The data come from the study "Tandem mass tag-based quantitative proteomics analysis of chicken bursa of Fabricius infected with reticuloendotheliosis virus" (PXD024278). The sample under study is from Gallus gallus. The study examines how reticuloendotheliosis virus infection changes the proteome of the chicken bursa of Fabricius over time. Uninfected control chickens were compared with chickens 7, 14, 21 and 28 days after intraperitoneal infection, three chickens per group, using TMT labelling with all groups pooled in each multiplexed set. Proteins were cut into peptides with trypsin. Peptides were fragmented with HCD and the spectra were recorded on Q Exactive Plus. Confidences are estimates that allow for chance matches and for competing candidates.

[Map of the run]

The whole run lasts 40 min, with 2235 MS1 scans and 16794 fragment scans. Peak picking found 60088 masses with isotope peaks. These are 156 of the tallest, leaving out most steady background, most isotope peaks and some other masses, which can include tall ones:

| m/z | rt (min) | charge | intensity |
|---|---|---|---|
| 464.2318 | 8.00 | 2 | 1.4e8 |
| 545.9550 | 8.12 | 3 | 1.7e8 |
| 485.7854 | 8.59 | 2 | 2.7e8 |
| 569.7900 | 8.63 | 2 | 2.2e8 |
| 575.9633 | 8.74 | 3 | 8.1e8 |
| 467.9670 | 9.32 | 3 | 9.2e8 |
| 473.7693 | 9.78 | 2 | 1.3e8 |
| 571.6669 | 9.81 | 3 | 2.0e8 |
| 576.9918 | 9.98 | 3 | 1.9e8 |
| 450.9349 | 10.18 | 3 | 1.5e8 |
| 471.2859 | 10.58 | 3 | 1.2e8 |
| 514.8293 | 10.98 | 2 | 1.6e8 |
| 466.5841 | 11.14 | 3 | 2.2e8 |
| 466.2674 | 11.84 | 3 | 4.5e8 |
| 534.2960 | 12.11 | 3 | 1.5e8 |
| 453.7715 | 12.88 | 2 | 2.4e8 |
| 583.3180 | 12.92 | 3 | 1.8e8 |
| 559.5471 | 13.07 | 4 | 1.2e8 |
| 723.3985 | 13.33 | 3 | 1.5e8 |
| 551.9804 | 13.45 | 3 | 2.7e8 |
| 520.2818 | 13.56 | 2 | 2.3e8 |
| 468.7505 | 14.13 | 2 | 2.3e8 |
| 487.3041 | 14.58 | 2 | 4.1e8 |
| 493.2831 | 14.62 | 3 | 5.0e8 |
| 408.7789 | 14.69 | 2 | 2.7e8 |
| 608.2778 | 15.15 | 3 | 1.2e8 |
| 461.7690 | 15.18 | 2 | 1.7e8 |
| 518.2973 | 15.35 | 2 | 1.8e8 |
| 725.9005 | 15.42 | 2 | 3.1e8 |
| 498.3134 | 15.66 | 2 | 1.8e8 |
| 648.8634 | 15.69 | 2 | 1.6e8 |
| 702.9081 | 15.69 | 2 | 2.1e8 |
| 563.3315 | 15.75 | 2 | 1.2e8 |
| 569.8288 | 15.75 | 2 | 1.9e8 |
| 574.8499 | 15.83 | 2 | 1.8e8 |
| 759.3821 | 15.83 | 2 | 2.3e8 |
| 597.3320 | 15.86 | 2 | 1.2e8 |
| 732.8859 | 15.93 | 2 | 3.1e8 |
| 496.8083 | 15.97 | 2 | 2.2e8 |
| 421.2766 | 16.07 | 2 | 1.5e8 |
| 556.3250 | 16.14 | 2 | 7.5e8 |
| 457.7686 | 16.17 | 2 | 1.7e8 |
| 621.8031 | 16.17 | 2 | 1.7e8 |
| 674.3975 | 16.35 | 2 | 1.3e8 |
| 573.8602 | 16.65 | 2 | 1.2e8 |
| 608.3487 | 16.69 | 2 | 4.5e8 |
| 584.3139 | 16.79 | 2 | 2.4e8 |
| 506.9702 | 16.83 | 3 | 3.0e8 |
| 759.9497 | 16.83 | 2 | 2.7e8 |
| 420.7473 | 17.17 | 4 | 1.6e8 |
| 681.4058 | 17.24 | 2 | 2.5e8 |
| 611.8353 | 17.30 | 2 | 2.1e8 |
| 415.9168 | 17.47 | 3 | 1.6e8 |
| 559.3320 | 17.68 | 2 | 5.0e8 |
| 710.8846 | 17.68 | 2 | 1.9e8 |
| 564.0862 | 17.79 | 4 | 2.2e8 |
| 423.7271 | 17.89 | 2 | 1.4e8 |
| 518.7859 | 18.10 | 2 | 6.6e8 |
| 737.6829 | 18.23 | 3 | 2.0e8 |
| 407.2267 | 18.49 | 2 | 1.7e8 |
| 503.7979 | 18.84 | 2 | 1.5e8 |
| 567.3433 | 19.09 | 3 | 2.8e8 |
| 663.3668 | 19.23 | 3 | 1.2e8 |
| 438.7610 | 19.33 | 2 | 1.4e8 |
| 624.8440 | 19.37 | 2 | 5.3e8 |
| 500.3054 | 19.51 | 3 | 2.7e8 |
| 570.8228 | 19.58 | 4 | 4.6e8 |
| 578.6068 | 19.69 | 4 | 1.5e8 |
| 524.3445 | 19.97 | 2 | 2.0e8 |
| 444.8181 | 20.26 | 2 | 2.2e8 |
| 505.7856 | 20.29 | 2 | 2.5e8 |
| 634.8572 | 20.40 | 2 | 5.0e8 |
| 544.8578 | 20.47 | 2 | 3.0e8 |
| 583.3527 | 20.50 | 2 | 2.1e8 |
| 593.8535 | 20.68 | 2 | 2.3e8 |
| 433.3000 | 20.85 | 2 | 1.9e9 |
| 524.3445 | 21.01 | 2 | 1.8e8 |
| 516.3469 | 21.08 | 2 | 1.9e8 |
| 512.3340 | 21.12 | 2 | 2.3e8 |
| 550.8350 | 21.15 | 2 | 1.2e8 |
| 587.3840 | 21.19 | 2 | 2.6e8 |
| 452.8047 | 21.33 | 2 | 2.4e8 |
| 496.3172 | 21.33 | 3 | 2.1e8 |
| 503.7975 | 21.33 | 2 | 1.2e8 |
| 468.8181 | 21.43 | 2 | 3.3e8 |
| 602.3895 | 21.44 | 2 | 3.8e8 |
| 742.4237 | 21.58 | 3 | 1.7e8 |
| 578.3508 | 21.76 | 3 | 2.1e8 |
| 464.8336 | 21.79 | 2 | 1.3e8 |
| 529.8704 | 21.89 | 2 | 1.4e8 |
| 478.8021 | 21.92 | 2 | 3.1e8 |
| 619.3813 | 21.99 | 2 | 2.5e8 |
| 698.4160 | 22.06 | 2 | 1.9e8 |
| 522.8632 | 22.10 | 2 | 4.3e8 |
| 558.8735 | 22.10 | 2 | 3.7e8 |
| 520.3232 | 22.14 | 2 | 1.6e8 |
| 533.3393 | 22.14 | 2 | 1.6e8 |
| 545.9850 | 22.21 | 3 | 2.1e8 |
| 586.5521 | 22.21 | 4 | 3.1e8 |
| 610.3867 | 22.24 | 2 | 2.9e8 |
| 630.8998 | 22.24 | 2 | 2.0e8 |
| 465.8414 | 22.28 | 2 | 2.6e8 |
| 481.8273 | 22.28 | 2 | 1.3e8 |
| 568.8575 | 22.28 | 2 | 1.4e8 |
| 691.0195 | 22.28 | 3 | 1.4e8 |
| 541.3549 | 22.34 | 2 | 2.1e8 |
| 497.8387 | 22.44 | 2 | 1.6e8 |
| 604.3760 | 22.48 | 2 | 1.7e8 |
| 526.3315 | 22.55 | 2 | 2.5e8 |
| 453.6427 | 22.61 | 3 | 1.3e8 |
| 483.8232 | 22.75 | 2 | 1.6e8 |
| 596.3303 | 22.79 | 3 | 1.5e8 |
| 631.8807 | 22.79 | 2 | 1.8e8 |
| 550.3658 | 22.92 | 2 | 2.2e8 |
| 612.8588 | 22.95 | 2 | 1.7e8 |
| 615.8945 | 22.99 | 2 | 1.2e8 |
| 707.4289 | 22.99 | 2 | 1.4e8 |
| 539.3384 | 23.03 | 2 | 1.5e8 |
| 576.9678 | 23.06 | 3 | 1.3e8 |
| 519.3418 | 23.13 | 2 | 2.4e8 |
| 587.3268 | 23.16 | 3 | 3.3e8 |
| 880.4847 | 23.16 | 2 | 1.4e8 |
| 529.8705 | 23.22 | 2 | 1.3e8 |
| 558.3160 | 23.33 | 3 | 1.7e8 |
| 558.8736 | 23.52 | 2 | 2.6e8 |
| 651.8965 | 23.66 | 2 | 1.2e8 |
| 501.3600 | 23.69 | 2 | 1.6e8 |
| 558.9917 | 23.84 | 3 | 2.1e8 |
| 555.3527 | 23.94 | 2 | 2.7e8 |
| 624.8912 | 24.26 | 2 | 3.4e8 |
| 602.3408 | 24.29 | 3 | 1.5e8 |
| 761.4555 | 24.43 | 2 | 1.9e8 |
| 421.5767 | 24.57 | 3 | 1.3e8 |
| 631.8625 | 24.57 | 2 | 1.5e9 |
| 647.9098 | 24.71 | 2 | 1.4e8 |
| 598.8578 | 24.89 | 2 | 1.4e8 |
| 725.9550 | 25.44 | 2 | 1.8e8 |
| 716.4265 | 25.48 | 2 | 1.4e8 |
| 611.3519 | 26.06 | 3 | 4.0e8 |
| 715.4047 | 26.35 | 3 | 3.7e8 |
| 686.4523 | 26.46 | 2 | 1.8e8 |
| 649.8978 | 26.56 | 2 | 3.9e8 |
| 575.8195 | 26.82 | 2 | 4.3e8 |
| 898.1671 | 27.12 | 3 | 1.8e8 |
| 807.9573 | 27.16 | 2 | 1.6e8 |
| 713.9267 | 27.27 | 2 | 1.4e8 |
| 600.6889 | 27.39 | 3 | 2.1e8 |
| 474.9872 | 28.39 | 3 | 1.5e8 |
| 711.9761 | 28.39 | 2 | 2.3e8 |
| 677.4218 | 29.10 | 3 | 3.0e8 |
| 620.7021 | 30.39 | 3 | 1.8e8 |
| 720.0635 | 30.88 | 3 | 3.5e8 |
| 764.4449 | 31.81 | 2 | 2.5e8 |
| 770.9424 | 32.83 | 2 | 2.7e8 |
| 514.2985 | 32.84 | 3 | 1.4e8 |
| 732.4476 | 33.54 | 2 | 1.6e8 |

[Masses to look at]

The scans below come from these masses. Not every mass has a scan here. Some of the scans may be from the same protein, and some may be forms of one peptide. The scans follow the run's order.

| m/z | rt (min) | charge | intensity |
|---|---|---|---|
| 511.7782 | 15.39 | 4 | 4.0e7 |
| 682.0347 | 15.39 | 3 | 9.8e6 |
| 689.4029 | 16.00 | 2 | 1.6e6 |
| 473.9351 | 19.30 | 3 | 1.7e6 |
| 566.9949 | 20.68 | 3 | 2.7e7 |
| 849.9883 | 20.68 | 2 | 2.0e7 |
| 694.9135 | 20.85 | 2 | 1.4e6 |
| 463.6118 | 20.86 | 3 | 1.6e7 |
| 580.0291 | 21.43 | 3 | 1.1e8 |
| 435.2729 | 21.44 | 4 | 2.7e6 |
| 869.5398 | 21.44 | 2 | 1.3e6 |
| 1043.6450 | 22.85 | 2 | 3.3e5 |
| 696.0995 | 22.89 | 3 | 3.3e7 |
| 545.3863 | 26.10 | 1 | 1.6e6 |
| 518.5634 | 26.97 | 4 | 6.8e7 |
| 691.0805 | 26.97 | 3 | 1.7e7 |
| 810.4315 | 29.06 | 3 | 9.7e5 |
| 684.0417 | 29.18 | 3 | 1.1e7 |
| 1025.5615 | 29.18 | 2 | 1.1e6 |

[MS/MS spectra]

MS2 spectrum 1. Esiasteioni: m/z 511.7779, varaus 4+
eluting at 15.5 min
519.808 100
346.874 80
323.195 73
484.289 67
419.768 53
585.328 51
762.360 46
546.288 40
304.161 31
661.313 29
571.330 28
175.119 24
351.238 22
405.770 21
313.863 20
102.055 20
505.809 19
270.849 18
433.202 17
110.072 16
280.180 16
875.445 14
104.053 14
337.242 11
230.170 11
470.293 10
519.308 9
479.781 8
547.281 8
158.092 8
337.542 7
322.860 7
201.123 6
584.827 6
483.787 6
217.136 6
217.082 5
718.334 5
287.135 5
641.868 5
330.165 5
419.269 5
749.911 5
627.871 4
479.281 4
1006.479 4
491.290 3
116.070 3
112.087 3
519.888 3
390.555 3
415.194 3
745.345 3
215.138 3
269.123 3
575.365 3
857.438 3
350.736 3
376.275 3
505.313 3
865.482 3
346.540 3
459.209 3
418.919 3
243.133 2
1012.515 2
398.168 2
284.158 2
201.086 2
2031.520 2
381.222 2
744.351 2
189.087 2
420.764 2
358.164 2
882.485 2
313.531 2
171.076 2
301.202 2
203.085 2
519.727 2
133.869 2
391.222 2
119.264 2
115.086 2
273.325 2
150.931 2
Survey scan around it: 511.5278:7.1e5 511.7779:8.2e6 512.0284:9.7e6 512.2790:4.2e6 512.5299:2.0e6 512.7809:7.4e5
Ions assigned: 175.119 = y1+, 304.161 = y2+, 433.202 = y3+, 546.288 = y4+, 661.313 = y5+, 762.360 = y6+, 875.445 = y7+, 1006.479 = y8+, 351.238 = b2++, 419.768 = b3++, 280.180 = b3+++, 484.289 = b4++, 323.195 = b4+++, 519.808 = b5++, 346.874 = b5+++, 585.328 = b6++, 390.555 = b6+++, 641.868 = b7++, 749.911 = b9++, 158.092 = y1-NH3+, 287.135 = y2-NH3+, 415.194 = y3-H2O+, 744.351 = y6-H2O+, 857.438 = y7-H2O+, 189.087 = internal TD-CO, 201.086 = internal EA, 203.085 = internal AM, 215.138 = internal IT, 217.082 = internal TD, 243.133 = internal LE, 330.165 = internal ITD, 459.209 = internal TDLE, 102.055 = Imm-E, 104.053 = Imm-M, 110.072 = Imm-H, 112.087 = Imm-R-NH3, 230.170 = cleaved tag
Likeliest peptide: [+229.1629]-NK[+229.1629]HEAMITDLEER [0.99]

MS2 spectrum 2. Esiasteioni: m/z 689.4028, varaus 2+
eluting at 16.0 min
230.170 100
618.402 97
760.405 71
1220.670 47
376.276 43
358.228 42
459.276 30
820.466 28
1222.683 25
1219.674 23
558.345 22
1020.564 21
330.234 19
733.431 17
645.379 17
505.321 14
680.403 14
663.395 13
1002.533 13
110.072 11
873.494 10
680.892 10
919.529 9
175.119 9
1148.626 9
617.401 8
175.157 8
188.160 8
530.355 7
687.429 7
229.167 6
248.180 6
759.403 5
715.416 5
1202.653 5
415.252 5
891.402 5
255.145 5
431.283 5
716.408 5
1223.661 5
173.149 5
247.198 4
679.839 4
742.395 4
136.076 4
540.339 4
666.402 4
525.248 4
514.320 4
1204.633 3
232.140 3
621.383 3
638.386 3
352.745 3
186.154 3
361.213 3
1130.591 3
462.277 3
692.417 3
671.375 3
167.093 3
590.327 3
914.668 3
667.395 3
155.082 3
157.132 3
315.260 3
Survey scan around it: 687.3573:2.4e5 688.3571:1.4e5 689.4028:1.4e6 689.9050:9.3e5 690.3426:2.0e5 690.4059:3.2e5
Ions assigned: 376.276 = y1+, 505.321 = y2+, 618.402 = y3+, 733.431 = y4+, 820.466 = y5+, 919.529 = y6+, 358.228 = b1+, 459.276 = b2+, 558.345 = b3+, 645.379 = b4+, 760.405 = b5+, 873.494 = b6+, 1002.533 = b7+, 715.416 = y4-H2O+, 716.408 = y4-NH3+, 540.339 = b3-H2O+, 742.395 = b5-H2O+, 330.234 = a1+, 431.283 = a2+, 530.355 = a3+, 680.403 = p-H2O++, 680.892 = p-NH3++, 230.170 = cleaved tag
Likeliest peptide: [+229.1629]-QTVSN[+0.9840]LEK[+229.1629] [0.99]

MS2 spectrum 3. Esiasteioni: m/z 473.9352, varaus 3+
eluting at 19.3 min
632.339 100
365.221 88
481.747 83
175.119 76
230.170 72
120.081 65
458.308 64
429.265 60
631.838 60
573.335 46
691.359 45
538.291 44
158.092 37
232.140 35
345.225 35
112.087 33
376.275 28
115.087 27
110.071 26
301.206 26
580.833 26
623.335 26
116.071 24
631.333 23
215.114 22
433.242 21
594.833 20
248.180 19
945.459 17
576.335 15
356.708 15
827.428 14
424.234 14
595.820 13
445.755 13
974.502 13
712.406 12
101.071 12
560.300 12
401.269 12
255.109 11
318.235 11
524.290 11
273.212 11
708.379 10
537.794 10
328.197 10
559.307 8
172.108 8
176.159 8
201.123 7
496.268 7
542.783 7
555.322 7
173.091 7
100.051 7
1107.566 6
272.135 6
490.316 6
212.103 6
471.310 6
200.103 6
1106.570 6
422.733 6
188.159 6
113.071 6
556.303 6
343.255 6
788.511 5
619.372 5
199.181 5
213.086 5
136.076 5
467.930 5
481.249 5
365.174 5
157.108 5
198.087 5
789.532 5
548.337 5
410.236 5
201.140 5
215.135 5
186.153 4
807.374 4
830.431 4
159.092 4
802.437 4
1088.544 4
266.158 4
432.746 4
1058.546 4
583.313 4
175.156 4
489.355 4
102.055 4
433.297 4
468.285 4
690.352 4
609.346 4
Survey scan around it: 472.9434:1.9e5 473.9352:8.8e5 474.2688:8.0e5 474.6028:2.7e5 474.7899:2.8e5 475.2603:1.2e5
Ions assigned: 175.119 = y1+, 232.140 = y2+, 345.225 = y3+, 458.308 = y4+, 573.335 = y5+, 365.221 = y6++, 422.733 = y7++, 496.268 = y8++, 560.300 = y9++, 301.206 = b1+, 429.265 = b2+, 576.335 = b3+, 691.359 = b4+, 424.234 = b5++, 481.747 = b6++, 538.291 = b7++, 594.833 = b8++, 157.108 = y1-H2O+, 158.092 = y1-NH3+, 215.114 = y2-NH3+, 328.197 = y3-NH3+, 555.322 = y5-H2O+, 556.303 = y5-NH3+, 712.406 = y6-NH3+, 356.708 = y6-NH3++, 827.428 = y7-NH3+, 974.502 = y8-NH3+, 559.307 = b3-NH3+, 830.431 = b5-NH3+, 945.459 = b6-NH3+, 1058.546 = b7-NH3+, 273.212 = a1+, 401.269 = a2+, 548.337 = a3+, 467.930 = p-H2O+++, 272.135 = internal DR, 101.071 = Imm-Q, 112.087 = Imm-R-NH3, 120.081 = Imm-F, 230.170 = cleaved tag
Likeliest peptide: [+229.1629]-AQFDRDLLGR [0.99]

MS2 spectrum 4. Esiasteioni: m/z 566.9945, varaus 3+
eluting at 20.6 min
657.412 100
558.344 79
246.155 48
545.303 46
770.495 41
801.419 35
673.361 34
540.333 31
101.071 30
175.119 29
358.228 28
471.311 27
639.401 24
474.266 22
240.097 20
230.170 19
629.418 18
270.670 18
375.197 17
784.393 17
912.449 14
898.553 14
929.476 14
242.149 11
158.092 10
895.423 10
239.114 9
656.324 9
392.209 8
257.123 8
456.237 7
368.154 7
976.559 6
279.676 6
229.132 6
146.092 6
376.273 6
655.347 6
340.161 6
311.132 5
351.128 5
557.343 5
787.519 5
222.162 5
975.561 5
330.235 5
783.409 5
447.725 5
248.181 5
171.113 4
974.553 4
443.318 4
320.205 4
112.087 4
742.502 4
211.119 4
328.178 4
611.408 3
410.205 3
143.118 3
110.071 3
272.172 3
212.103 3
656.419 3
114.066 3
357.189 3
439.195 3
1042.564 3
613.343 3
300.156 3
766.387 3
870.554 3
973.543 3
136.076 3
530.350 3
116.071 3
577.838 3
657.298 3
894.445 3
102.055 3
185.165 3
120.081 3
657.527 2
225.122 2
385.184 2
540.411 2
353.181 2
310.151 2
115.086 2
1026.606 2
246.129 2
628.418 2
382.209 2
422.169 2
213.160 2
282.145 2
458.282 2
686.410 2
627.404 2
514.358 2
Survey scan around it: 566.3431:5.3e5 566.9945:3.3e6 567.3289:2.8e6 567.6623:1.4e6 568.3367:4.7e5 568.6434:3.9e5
Ions assigned: 175.119 = y1+, 246.155 = y2+, 375.197 = y3+, 474.266 = y4+, 545.303 = y5+, 673.361 = y6+, 801.419 = y7+, 929.476 = y8+, 1042.564 = y9+, 358.228 = b1+, 471.311 = b2+, 558.344 = b3+, 657.412 = b4+, 770.495 = b5+, 898.553 = b6+, 1026.606 = b7+, 158.092 = y1-NH3+, 229.132 = y2-NH3+, 357.189 = y3-H2O+, 655.347 = y6-H2O+, 328.178 = y6-H2O++, 783.409 = y7-H2O+, 784.393 = y7-NH3+, 392.209 = y7-H2O++, 912.449 = y8-NH3+, 456.237 = y8-H2O++, 540.333 = b3-H2O+, 639.401 = b4-H2O+, 330.235 = a1+, 443.318 = a2+, 530.350 = a3+, 629.418 = a4+, 742.502 = a5+, 870.554 = a6+, 143.118 = internal AV-CO, 171.113 = internal AV, 185.165 = internal VL-CO, 213.160 = internal VL, 242.149 = internal LQ, 257.123 = internal QQ, 282.145 = internal AVE-H2O, 300.156 = internal AVE, 385.184 = internal QQQ, 101.071 = Imm-Q, 102.055 = Imm-E, 112.087 = Imm-R-NH3, 230.170 = cleaved tag
Likeliest peptide: [+229.1629]-QISVLQQQAVEAR [0.99]

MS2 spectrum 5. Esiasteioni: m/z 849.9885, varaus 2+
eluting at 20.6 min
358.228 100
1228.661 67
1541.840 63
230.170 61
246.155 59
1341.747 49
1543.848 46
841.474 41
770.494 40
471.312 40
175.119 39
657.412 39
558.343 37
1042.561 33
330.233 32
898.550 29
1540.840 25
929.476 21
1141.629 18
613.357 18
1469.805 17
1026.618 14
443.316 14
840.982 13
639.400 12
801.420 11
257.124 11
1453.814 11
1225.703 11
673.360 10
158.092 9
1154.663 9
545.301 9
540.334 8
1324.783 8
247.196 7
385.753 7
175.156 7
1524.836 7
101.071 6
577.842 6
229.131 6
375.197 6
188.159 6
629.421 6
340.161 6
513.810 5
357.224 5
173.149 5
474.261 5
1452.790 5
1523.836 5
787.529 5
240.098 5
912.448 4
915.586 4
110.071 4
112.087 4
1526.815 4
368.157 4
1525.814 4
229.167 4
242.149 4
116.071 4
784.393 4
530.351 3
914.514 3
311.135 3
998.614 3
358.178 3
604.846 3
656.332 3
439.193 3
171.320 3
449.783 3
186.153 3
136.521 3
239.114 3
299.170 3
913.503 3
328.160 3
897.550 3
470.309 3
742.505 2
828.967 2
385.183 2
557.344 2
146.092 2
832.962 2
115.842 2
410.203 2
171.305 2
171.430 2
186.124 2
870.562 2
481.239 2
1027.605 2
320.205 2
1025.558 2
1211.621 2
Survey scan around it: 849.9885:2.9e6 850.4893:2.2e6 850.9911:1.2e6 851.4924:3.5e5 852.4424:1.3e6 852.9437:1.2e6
The same neutral mass as scan 4, in a different charge state and at about the same time. The peaks in common include that scan's y2+, y3+, y4+, y5+, y6+, y7+, y8+ and y9+.
Ions assigned: 175.119 = y1+, 246.155 = y2+, 375.197 = y3+, 474.261 = y4+, 545.301 = y5+, 673.360 = y6+, 801.420 = y7+, 929.476 = y8+, 1042.561 = y9+, 1141.629 = y10+, 1228.661 = y11+, 1341.747 = y12+, 358.228 = b1+, 471.312 = b2+, 558.343 = b3+, 657.412 = b4+, 770.494 = b5+, 898.550 = b6+, 1026.618 = b7+, 1154.663 = b8+, 1225.703 = b9+, 1324.783 = b10+, 1453.814 = b11+, 158.092 = y1-NH3+, 229.131 = y2-NH3+, 656.332 = y6-NH3+, 784.393 = y7-NH3+, 912.448 = y8-NH3+, 540.334 = b3-H2O+, 639.400 = b4-H2O+, 330.233 = a1+, 443.316 = a2+, 530.351 = a3+, 629.421 = a4+, 742.505 = a5+, 870.562 = a6+, 998.614 = a7+, 840.982 = p-H2O++, 841.474 = p-NH3++, 242.149 = internal LQ, 257.124 = internal QQ, 299.170 = internal QAV, 328.160 = internal QQA, 385.183 = internal QQQ, 101.071 = Imm-Q, 112.087 = Imm-R-NH3, 230.170 = cleaved tag
Likeliest peptide: [+229.1629]-QISVLQQQAVEAR [0.99]

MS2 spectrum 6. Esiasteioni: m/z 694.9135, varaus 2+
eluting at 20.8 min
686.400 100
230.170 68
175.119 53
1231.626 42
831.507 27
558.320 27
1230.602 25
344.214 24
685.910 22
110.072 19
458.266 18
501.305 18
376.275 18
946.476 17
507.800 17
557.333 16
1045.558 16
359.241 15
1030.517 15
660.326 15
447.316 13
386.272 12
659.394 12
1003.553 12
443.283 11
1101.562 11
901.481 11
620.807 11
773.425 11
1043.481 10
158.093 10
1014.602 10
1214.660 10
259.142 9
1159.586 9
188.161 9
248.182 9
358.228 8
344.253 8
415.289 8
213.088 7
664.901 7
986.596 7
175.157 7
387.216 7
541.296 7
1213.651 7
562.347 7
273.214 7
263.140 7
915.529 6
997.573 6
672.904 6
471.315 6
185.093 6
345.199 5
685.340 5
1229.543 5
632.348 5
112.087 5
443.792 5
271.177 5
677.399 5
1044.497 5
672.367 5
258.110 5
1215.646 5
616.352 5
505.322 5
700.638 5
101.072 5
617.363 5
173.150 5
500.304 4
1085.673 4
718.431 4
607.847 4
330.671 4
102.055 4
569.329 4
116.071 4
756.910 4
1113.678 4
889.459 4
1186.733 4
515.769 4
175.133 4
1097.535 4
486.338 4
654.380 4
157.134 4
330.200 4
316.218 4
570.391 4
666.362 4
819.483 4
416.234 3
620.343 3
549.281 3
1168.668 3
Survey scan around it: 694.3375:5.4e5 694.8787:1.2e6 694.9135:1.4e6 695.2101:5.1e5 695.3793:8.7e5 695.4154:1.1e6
Ions assigned: 175.119 = y1+, 718.431 = y6+, 831.507 = y7+, 1003.553 = y9+, 386.272 = b1+, 558.320 = b3+, 915.529 = b6+, 458.266 = b6++, 1014.602 = b7+, 507.800 = b7++, 1113.678 = b8+, 557.333 = b8++, 158.093 = y1-NH3+, 259.142 = y2-NH3+, 541.296 = b3-NH3+, 654.380 = b4-NH3+, 997.573 = b7-NH3+, 986.596 = a7+, 1085.673 = a8+, 685.910 = p-H2O++, 686.400 = p-NH3++, 112.087 = Imm-R-NH3, 230.170 = cleaved tag
Likeliest peptide: [+229.1629]-RGDLPFVVTR [0.99]

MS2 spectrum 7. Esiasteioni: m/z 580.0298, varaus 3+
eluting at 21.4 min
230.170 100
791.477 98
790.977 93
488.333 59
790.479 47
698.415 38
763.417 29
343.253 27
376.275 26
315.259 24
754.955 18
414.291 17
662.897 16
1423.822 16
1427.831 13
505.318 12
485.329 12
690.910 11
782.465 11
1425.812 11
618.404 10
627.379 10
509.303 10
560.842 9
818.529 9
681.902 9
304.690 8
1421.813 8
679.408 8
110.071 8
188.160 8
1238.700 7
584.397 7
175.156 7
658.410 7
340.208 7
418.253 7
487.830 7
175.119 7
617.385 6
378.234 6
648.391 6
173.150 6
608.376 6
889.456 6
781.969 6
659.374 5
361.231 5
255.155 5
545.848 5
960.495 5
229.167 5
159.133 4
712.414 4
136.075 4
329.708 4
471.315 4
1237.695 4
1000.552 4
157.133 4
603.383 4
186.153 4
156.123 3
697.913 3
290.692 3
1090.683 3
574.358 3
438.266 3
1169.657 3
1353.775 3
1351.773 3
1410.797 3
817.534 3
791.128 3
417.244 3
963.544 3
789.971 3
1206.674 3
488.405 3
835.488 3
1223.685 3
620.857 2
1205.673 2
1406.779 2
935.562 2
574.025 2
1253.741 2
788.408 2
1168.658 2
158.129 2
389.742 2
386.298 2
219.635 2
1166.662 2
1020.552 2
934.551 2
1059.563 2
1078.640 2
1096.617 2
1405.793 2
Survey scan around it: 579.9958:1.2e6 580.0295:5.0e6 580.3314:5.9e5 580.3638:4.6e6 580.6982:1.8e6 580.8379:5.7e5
Ions assigned: 376.275 = y1+, 505.318 = y2+, 618.404 = y3+, 488.333 = y4++, 1090.683 = y5+, 545.848 = y5++, 1253.741 = y6+, 627.379 = y6++, 662.897 = y7++, 698.415 = y8++, 343.253 = b1+, 414.291 = b2+, 485.329 = b3+, 648.391 = b4+, 763.417 = b5+, 560.842 = b6++, 617.385 = b7++, 681.902 = b8++, 608.376 = b7-H2O++, 315.259 = a1+, 386.298 = a2+, 574.025 = p-H2O+++, 574.358 = p-NH3+++, 136.075 = Imm-Y, 230.170 = cleaved tag
Likeliest peptide: [+229.1629]-IAAYDK[+229.1629]LEK[+229.1629] [0.99]

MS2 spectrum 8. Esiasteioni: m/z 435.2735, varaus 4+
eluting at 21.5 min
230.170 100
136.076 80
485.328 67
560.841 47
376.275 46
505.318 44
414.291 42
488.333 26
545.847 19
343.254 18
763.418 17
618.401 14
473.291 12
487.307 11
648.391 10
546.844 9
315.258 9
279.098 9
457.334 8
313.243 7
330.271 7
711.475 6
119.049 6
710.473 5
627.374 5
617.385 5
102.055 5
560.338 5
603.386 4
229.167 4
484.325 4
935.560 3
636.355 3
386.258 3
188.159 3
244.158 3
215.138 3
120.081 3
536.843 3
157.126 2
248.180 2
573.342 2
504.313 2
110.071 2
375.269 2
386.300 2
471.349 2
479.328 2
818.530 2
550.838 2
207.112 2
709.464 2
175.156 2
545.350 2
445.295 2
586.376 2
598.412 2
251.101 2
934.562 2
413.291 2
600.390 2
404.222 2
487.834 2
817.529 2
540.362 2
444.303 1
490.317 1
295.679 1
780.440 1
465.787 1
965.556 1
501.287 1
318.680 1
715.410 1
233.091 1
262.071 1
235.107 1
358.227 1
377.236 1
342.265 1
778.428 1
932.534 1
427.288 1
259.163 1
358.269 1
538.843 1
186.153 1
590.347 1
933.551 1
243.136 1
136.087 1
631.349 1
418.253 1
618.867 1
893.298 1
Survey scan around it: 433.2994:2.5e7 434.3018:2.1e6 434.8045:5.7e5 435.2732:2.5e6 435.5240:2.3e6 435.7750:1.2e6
Same neutral mass as scan 7, in a different charge state and at about the same time. The peaks in common include scan 7's b6++, b7++, y1+, y2+, y3+, y4++, y5++ and y6++.
Ions assigned: 376.275 = y1+, 505.318 = y2+, 618.401 = y3+, 488.333 = y4++, 545.847 = y5++, 627.374 = y6++, 343.254 = b1+, 414.291 = b2+, 485.328 = b3+, 648.391 = b4+, 763.418 = b5+, 560.841 = b6++, 617.385 = b7++, 487.307 = y2-H2O+, 244.158 = y2-H2O++, 600.390 = y3-H2O+, 479.328 = y4-H2O++, 536.843 = y5-H2O++, 618.867 = y6-NH3++, 315.258 = a1+, 386.300 = a2+, 457.334 = a3+, 207.112 = internal AY-CO, 215.138 = internal LE-CO, 235.107 = internal AY, 243.136 = internal LE, 251.101 = internal YD-CO, 279.098 = internal YD, 445.295 = internal DK[+229.1629]-CO, 471.349 = internal K[+229.1629]L, 473.291 = internal DK[+229.1629], 586.376 = internal DK[+229.1629]L, 636.355 = internal YDK[+229.1629], 102.055 = Imm-E, 136.076 = Imm-Y, 230.170 = cleaved tag
Likeliest peptide: [+229.1629]-IAAYDK[+229.1629]LEK[+229.1629] [0.99]

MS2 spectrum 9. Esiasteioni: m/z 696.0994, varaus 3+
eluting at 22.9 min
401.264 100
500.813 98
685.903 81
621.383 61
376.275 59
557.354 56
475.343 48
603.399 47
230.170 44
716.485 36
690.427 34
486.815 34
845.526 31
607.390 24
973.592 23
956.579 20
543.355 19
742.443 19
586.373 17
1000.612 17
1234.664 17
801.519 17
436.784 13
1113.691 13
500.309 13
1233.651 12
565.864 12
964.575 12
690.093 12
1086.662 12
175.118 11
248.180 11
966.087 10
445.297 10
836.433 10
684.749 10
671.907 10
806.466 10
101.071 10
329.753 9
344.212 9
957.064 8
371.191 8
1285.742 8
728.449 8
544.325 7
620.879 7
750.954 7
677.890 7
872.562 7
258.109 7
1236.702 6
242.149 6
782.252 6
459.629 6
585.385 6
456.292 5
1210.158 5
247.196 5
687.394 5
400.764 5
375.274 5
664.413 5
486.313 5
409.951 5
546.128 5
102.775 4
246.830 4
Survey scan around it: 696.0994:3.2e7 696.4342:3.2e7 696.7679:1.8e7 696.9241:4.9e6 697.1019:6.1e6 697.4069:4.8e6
Ions assigned: 376.275 = y1+, 475.343 = y2+, 603.399 = y3+, 716.485 = y4+, 845.526 = y5+, 973.592 = y6+, 1086.662 = y7+, 801.519 = b3+, 401.264 = b3++, 872.562 = b4+, 436.784 = b4++, 1000.612 = b5+, 500.813 = b5++, 1113.691 = b6+, 557.354 = b6++, 621.383 = b7++, 685.903 = b8++, 742.443 = b9++, 806.466 = b10++, 586.373 = y3-NH3+, 690.093 = p-H2O+++, 690.427 = p-NH3+++, 242.149 = internal QL, 258.109 = internal QE, 371.191 = internal LQE, 101.071 = Imm-Q, 230.170 = cleaved tag
Likeliest peptide: [+229.1629]-K[+229.1629]VDAQLQELQVK[+229.1629] [0.99]

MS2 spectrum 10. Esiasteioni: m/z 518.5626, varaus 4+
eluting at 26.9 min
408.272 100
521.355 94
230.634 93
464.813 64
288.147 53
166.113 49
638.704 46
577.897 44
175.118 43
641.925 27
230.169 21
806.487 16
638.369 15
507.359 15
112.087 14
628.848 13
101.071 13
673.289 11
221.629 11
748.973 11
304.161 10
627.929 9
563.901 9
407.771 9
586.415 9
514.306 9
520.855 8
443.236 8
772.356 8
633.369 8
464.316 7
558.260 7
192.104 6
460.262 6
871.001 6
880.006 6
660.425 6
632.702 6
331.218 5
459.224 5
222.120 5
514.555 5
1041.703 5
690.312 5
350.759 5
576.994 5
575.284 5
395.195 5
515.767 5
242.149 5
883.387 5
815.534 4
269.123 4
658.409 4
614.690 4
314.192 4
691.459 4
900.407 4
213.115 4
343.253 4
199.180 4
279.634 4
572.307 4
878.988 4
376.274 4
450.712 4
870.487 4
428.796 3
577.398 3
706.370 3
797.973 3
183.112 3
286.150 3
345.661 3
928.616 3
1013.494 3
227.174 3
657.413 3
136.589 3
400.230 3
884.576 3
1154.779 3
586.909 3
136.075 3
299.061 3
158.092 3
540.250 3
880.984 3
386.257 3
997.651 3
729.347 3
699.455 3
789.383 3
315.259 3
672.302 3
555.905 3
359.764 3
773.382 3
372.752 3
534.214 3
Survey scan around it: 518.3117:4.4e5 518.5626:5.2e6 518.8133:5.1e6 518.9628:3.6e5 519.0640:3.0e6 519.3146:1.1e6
Ions assigned: 175.118 = y1+, 331.218 = y2+, 166.113 = y2++, 460.262 = y3+, 230.634 = y3++, 575.284 = y4+, 288.147 = y4++, 690.312 = y5+, 345.661 = y5++, 789.383 = y6+, 395.195 = y6++, 459.224 = y7++, 515.767 = y8++, 572.307 = y9++, 628.848 = y10++, 576.994 = y12+++, 343.253 = b1+, 350.759 = b2++, 815.534 = b3+, 408.272 = b3++, 928.616 = b4+, 464.813 = b4++, 1041.703 = b5+, 521.355 = b5++, 1154.779 = b6+, 577.897 = b6++, 641.925 = b7++, 691.459 = b8++, 748.973 = b9++, 806.487 = b10++, 871.001 = b11++, 158.092 = y1-NH3+, 314.192 = y2-NH3+, 443.236 = y3-NH3+, 221.629 = y3-H2O++, 222.120 = y3-NH3++, 558.260 = y4-NH3+, 279.634 = y4-NH3++, 672.302 = y5-H2O+, 673.289 = y5-NH3+, 772.356 = y6-NH3+, 900.407 = y7-NH3+, 450.712 = y7-NH3++, 1013.494 = y8-NH3+, 797.973 = b10-NH3++, 315.259 = a1+, 514.306 = p-NH3++++, 199.180 = internal IL-CO, 227.174 = internal IL, 242.149 = internal LQ, 286.150 = internal ER, 699.455 = internal K[+229.1629]DIL, 101.071 = Imm-Q, 112.087 = Imm-R-NH3, 230.169 = cleaved tag, 514.555 = p-NH3++++ M+1
Likeliest peptide: [+229.1629]-LK[+229.1629]DILLQVDDERR [0.99]

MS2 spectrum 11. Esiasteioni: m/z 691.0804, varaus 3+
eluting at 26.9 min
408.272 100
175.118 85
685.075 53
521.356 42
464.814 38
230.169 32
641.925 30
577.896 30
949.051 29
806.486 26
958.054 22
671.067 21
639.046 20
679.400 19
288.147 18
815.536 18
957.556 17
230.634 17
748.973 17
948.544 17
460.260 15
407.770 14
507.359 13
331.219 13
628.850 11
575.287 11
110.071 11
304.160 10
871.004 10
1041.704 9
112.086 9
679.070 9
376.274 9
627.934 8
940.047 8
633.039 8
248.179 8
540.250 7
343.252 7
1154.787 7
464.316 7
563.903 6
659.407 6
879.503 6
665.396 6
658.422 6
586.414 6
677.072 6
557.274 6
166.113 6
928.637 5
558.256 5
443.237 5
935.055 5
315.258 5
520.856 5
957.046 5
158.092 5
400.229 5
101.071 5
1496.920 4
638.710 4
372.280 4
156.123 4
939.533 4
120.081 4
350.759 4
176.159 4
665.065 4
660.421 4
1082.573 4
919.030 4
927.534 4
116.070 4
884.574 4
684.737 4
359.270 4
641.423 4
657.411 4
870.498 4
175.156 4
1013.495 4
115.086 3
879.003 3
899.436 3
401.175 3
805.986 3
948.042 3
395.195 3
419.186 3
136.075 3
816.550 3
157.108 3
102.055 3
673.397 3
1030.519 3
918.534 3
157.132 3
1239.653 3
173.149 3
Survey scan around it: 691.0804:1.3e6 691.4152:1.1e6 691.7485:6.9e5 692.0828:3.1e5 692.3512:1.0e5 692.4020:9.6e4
The same neutral mass as scan 10, at another charge and at about the same time. Shared peaks include that scan's y2+, y2++, y3+, y3++, y4+, y4++, y6++ and y10++.
Ions assigned: 175.118 = y1+, 331.219 = y2+, 166.113 = y2++, 460.260 = y3+, 230.634 = y3++, 575.287 = y4+, 288.147 = y4++, 395.195 = y6++, 1030.519 = y8+, 628.850 = y10++, 343.252 = b1+, 350.759 = b2++, 815.536 = b3+, 408.272 = b3++, 464.814 = b4++, 1041.704 = b5+, 521.356 = b5++, 1154.787 = b6+, 577.896 = b6++, 641.925 = b7++, 748.973 = b9++, 806.486 = b10++, 871.004 = b11++, 949.051 = b12++, 157.108 = y1-H2O+, 158.092 = y1-NH3+, 443.237 = y3-NH3+, 557.274 = y4-H2O+, 558.256 = y4-NH3+, 899.436 = y7-H2O+, 1013.495 = y8-NH3+, 1239.653 = y10-NH3+, 940.047 = b12-H2O++, 315.258 = a1+, 685.075 = p-H2O+++, 401.175 = internal DER, 101.071 = Imm-Q, 102.055 = Imm-E, 112.086 = Imm-R-NH3, 230.169 = cleaved tag
Likeliest peptide: [+229.1629]-LK[+229.1629]DILLQVDDERR [0.99]

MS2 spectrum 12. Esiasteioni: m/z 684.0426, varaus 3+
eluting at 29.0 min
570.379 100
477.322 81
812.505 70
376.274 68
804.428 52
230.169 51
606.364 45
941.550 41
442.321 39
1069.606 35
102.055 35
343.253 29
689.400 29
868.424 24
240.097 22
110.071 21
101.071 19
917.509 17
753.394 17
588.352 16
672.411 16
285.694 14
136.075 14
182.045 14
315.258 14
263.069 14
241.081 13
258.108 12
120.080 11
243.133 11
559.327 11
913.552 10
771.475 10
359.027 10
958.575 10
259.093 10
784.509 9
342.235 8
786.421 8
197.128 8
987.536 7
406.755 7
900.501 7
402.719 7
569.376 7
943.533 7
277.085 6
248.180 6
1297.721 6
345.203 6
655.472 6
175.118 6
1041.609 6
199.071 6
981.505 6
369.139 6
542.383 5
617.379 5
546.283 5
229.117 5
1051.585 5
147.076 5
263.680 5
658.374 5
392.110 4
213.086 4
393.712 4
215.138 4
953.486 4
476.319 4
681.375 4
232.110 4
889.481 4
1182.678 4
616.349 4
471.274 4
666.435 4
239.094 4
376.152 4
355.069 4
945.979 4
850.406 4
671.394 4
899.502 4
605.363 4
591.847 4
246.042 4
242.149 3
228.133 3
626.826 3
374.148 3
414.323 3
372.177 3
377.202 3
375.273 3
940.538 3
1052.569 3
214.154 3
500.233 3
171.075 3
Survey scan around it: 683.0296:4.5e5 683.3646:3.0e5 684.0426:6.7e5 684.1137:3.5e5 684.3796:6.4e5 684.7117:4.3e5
Ions assigned: 376.274 = y1+, 477.322 = y2+, 606.364 = y3+, 753.394 = y4+, 377.202 = y4++, 868.424 = y5+, 981.505 = y6+, 343.253 = b1+, 442.321 = b2+, 570.379 = b3+, 812.505 = b5+, 941.550 = b6+, 1069.606 = b7+, 1297.721 = b9+, 588.352 = y3-H2O+, 689.400 = y4-CH4SO+, 345.203 = y4-CH4SO++, 804.428 = y5-CH4SO+, 917.509 = y6-CH4SO+, 546.283 = y7-H2O++, 666.435 = b4-NH3+, 1052.569 = b7-NH3+, 315.258 = a1+, 414.323 = a2+, 542.383 = a3+, 784.509 = a5+, 913.552 = a6+, 1041.609 = a7+, 214.154 = internal QL-CO, 215.138 = internal LE-CO, 228.133 = internal VQ, 229.117 = internal LD, 240.097 = internal EQ-H2O, 241.081 = internal EE-H2O, 242.149 = internal QL, 243.133 = internal LE, 258.108 = internal EQ, 259.093 = internal EE, 263.069 = internal DM[+15.9949], 277.085 = internal M[+15.9949]E, 372.177 = internal LEE, 376.152 = internal LDM[+15.9949], 392.110 = internal DM[+15.9949]E, 500.233 = internal QLEE, 101.071 = Imm-Q, 102.055 = Imm-E, 230.169 = cleaved tag
Likeliest peptide: [+229.1629]-IVQLEEQLDM[+15.9949]ETK[+229.1629] [0.99]

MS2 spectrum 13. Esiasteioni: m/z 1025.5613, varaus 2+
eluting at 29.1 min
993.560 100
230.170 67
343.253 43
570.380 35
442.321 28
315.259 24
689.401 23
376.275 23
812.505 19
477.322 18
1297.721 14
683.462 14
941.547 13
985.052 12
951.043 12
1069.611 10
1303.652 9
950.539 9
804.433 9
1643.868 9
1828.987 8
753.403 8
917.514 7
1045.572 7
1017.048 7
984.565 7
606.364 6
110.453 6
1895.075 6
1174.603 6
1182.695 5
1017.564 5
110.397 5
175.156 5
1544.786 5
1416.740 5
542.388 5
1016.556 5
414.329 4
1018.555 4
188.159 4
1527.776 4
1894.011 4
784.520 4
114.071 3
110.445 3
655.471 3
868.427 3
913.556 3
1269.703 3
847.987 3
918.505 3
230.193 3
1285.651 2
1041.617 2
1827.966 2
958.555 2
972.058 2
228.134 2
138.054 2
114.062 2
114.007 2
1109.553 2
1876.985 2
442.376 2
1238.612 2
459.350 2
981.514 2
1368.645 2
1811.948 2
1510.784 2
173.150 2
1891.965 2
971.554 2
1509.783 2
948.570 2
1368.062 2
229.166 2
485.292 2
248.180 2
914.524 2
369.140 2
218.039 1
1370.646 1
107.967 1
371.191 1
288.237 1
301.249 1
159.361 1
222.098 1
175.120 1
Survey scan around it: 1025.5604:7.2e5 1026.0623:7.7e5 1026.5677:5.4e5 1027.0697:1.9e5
Same neutral mass as scan 12, in a different charge state and at about the same time. Recurring here: scan 12's b7+, b9+, y1+, y2+, y3+, y4+, y5+ and y6+.
Ions assigned: 376.275 = y1+, 477.322 = y2+, 606.364 = y3+, 753.403 = y4+, 868.427 = y5+, 981.514 = y6+, 1238.612 = y8+, 343.253 = b1+, 442.321 = b2+, 570.380 = b3+, 683.462 = b4+, 812.505 = b5+, 941.547 = b6+, 1069.611 = b7+, 1182.695 = b8+, 1297.721 = b9+, 689.401 = y4-CH4SO+, 804.433 = y5-CH4SO+, 917.514 = y6-CH4SO+, 1045.572 = y7-CH4SO+, 1303.652 = y9-CH4SO+, 1416.740 = y10-CH4SO+, 1643.868 = y12-CH4SO+, 315.259 = a1+, 414.329 = a2+, 542.388 = a3+, 655.471 = a4+, 913.556 = a6+, 1041.617 = a7+, 993.560 = p-CH4SO++, 1016.556 = p-H2O++, 1017.048 = p-NH3++, 228.134 = internal VQ, 371.191 = internal QLE, 230.170 = cleaved tag
Likeliest peptide: [+229.1629]-IVQLEEQLDM[+15.9949]ETK[+229.1629] [0.99]

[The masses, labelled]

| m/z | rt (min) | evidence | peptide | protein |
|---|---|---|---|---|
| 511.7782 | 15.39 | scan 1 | [+229.1629]-NK[+229.1629]HEAMITDLEER | MYH9 |
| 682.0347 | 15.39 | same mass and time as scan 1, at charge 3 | [+229.1629]-NK[+229.1629]HEAMITDLEER | MYH9 |
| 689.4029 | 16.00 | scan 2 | [+229.1629]-QTVSN[+0.9840]LEK[+229.1629] | MYH9 |
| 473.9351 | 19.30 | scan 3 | [+229.1629]-AQFDRDLLGR | MYH9 |
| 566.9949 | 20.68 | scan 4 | [+229.1629]-QISVLQQQAVEAR | MYH9 |
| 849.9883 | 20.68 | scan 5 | [+229.1629]-QISVLQQQAVEAR | MYH9 |
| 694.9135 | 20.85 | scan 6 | [+229.1629]-RGDLPFVVTR | MYH9 |
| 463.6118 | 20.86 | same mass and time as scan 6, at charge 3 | [+229.1629]-RGDLPFVVTR | MYH9 |
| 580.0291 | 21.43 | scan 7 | [+229.1629]-IAAYDK[+229.1629]LEK[+229.1629] | MYH9 |
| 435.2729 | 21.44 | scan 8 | [+229.1629]-IAAYDK[+229.1629]LEK[+229.1629] | MYH9 |
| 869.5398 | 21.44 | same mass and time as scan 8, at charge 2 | [+229.1629]-IAAYDK[+229.1629]LEK[+229.1629] | MYH9 |
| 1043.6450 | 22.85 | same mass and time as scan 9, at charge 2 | [+229.1629]-K[+229.1629]VDAQLQELQVK[+229.1629] | MYH9 |
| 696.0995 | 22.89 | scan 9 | [+229.1629]-K[+229.1629]VDAQLQELQVK[+229.1629] | MYH9 |
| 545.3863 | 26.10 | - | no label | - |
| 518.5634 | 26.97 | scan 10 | [+229.1629]-LK[+229.1629]DILLQVDDERR | MYH9 |
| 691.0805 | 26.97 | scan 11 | [+229.1629]-LK[+229.1629]DILLQVDDERR | MYH9 |
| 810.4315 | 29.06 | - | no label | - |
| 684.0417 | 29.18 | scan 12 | [+229.1629]-IVQLEEQLDM[+15.9949]ETK[+229.1629] | MYH9 |
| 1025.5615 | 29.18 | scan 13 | [+229.1629]-IVQLEEQLDM[+15.9949]ETK[+229.1629] | MYH9 |

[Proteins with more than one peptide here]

- Scans 1, 2, 3, 4, 5, 6, 7, 8, 9, 10, 11, 12 and 13: 9 peptides of Myosin-9 (MYH9, P14105). These scans cover residues 1023-1035, 1249-1260, 1358-1370, 1405-1413, 1434-1441, 1567-1576, 1816-1828, 1844-1856 and 1922-1931 of its 1959 residues.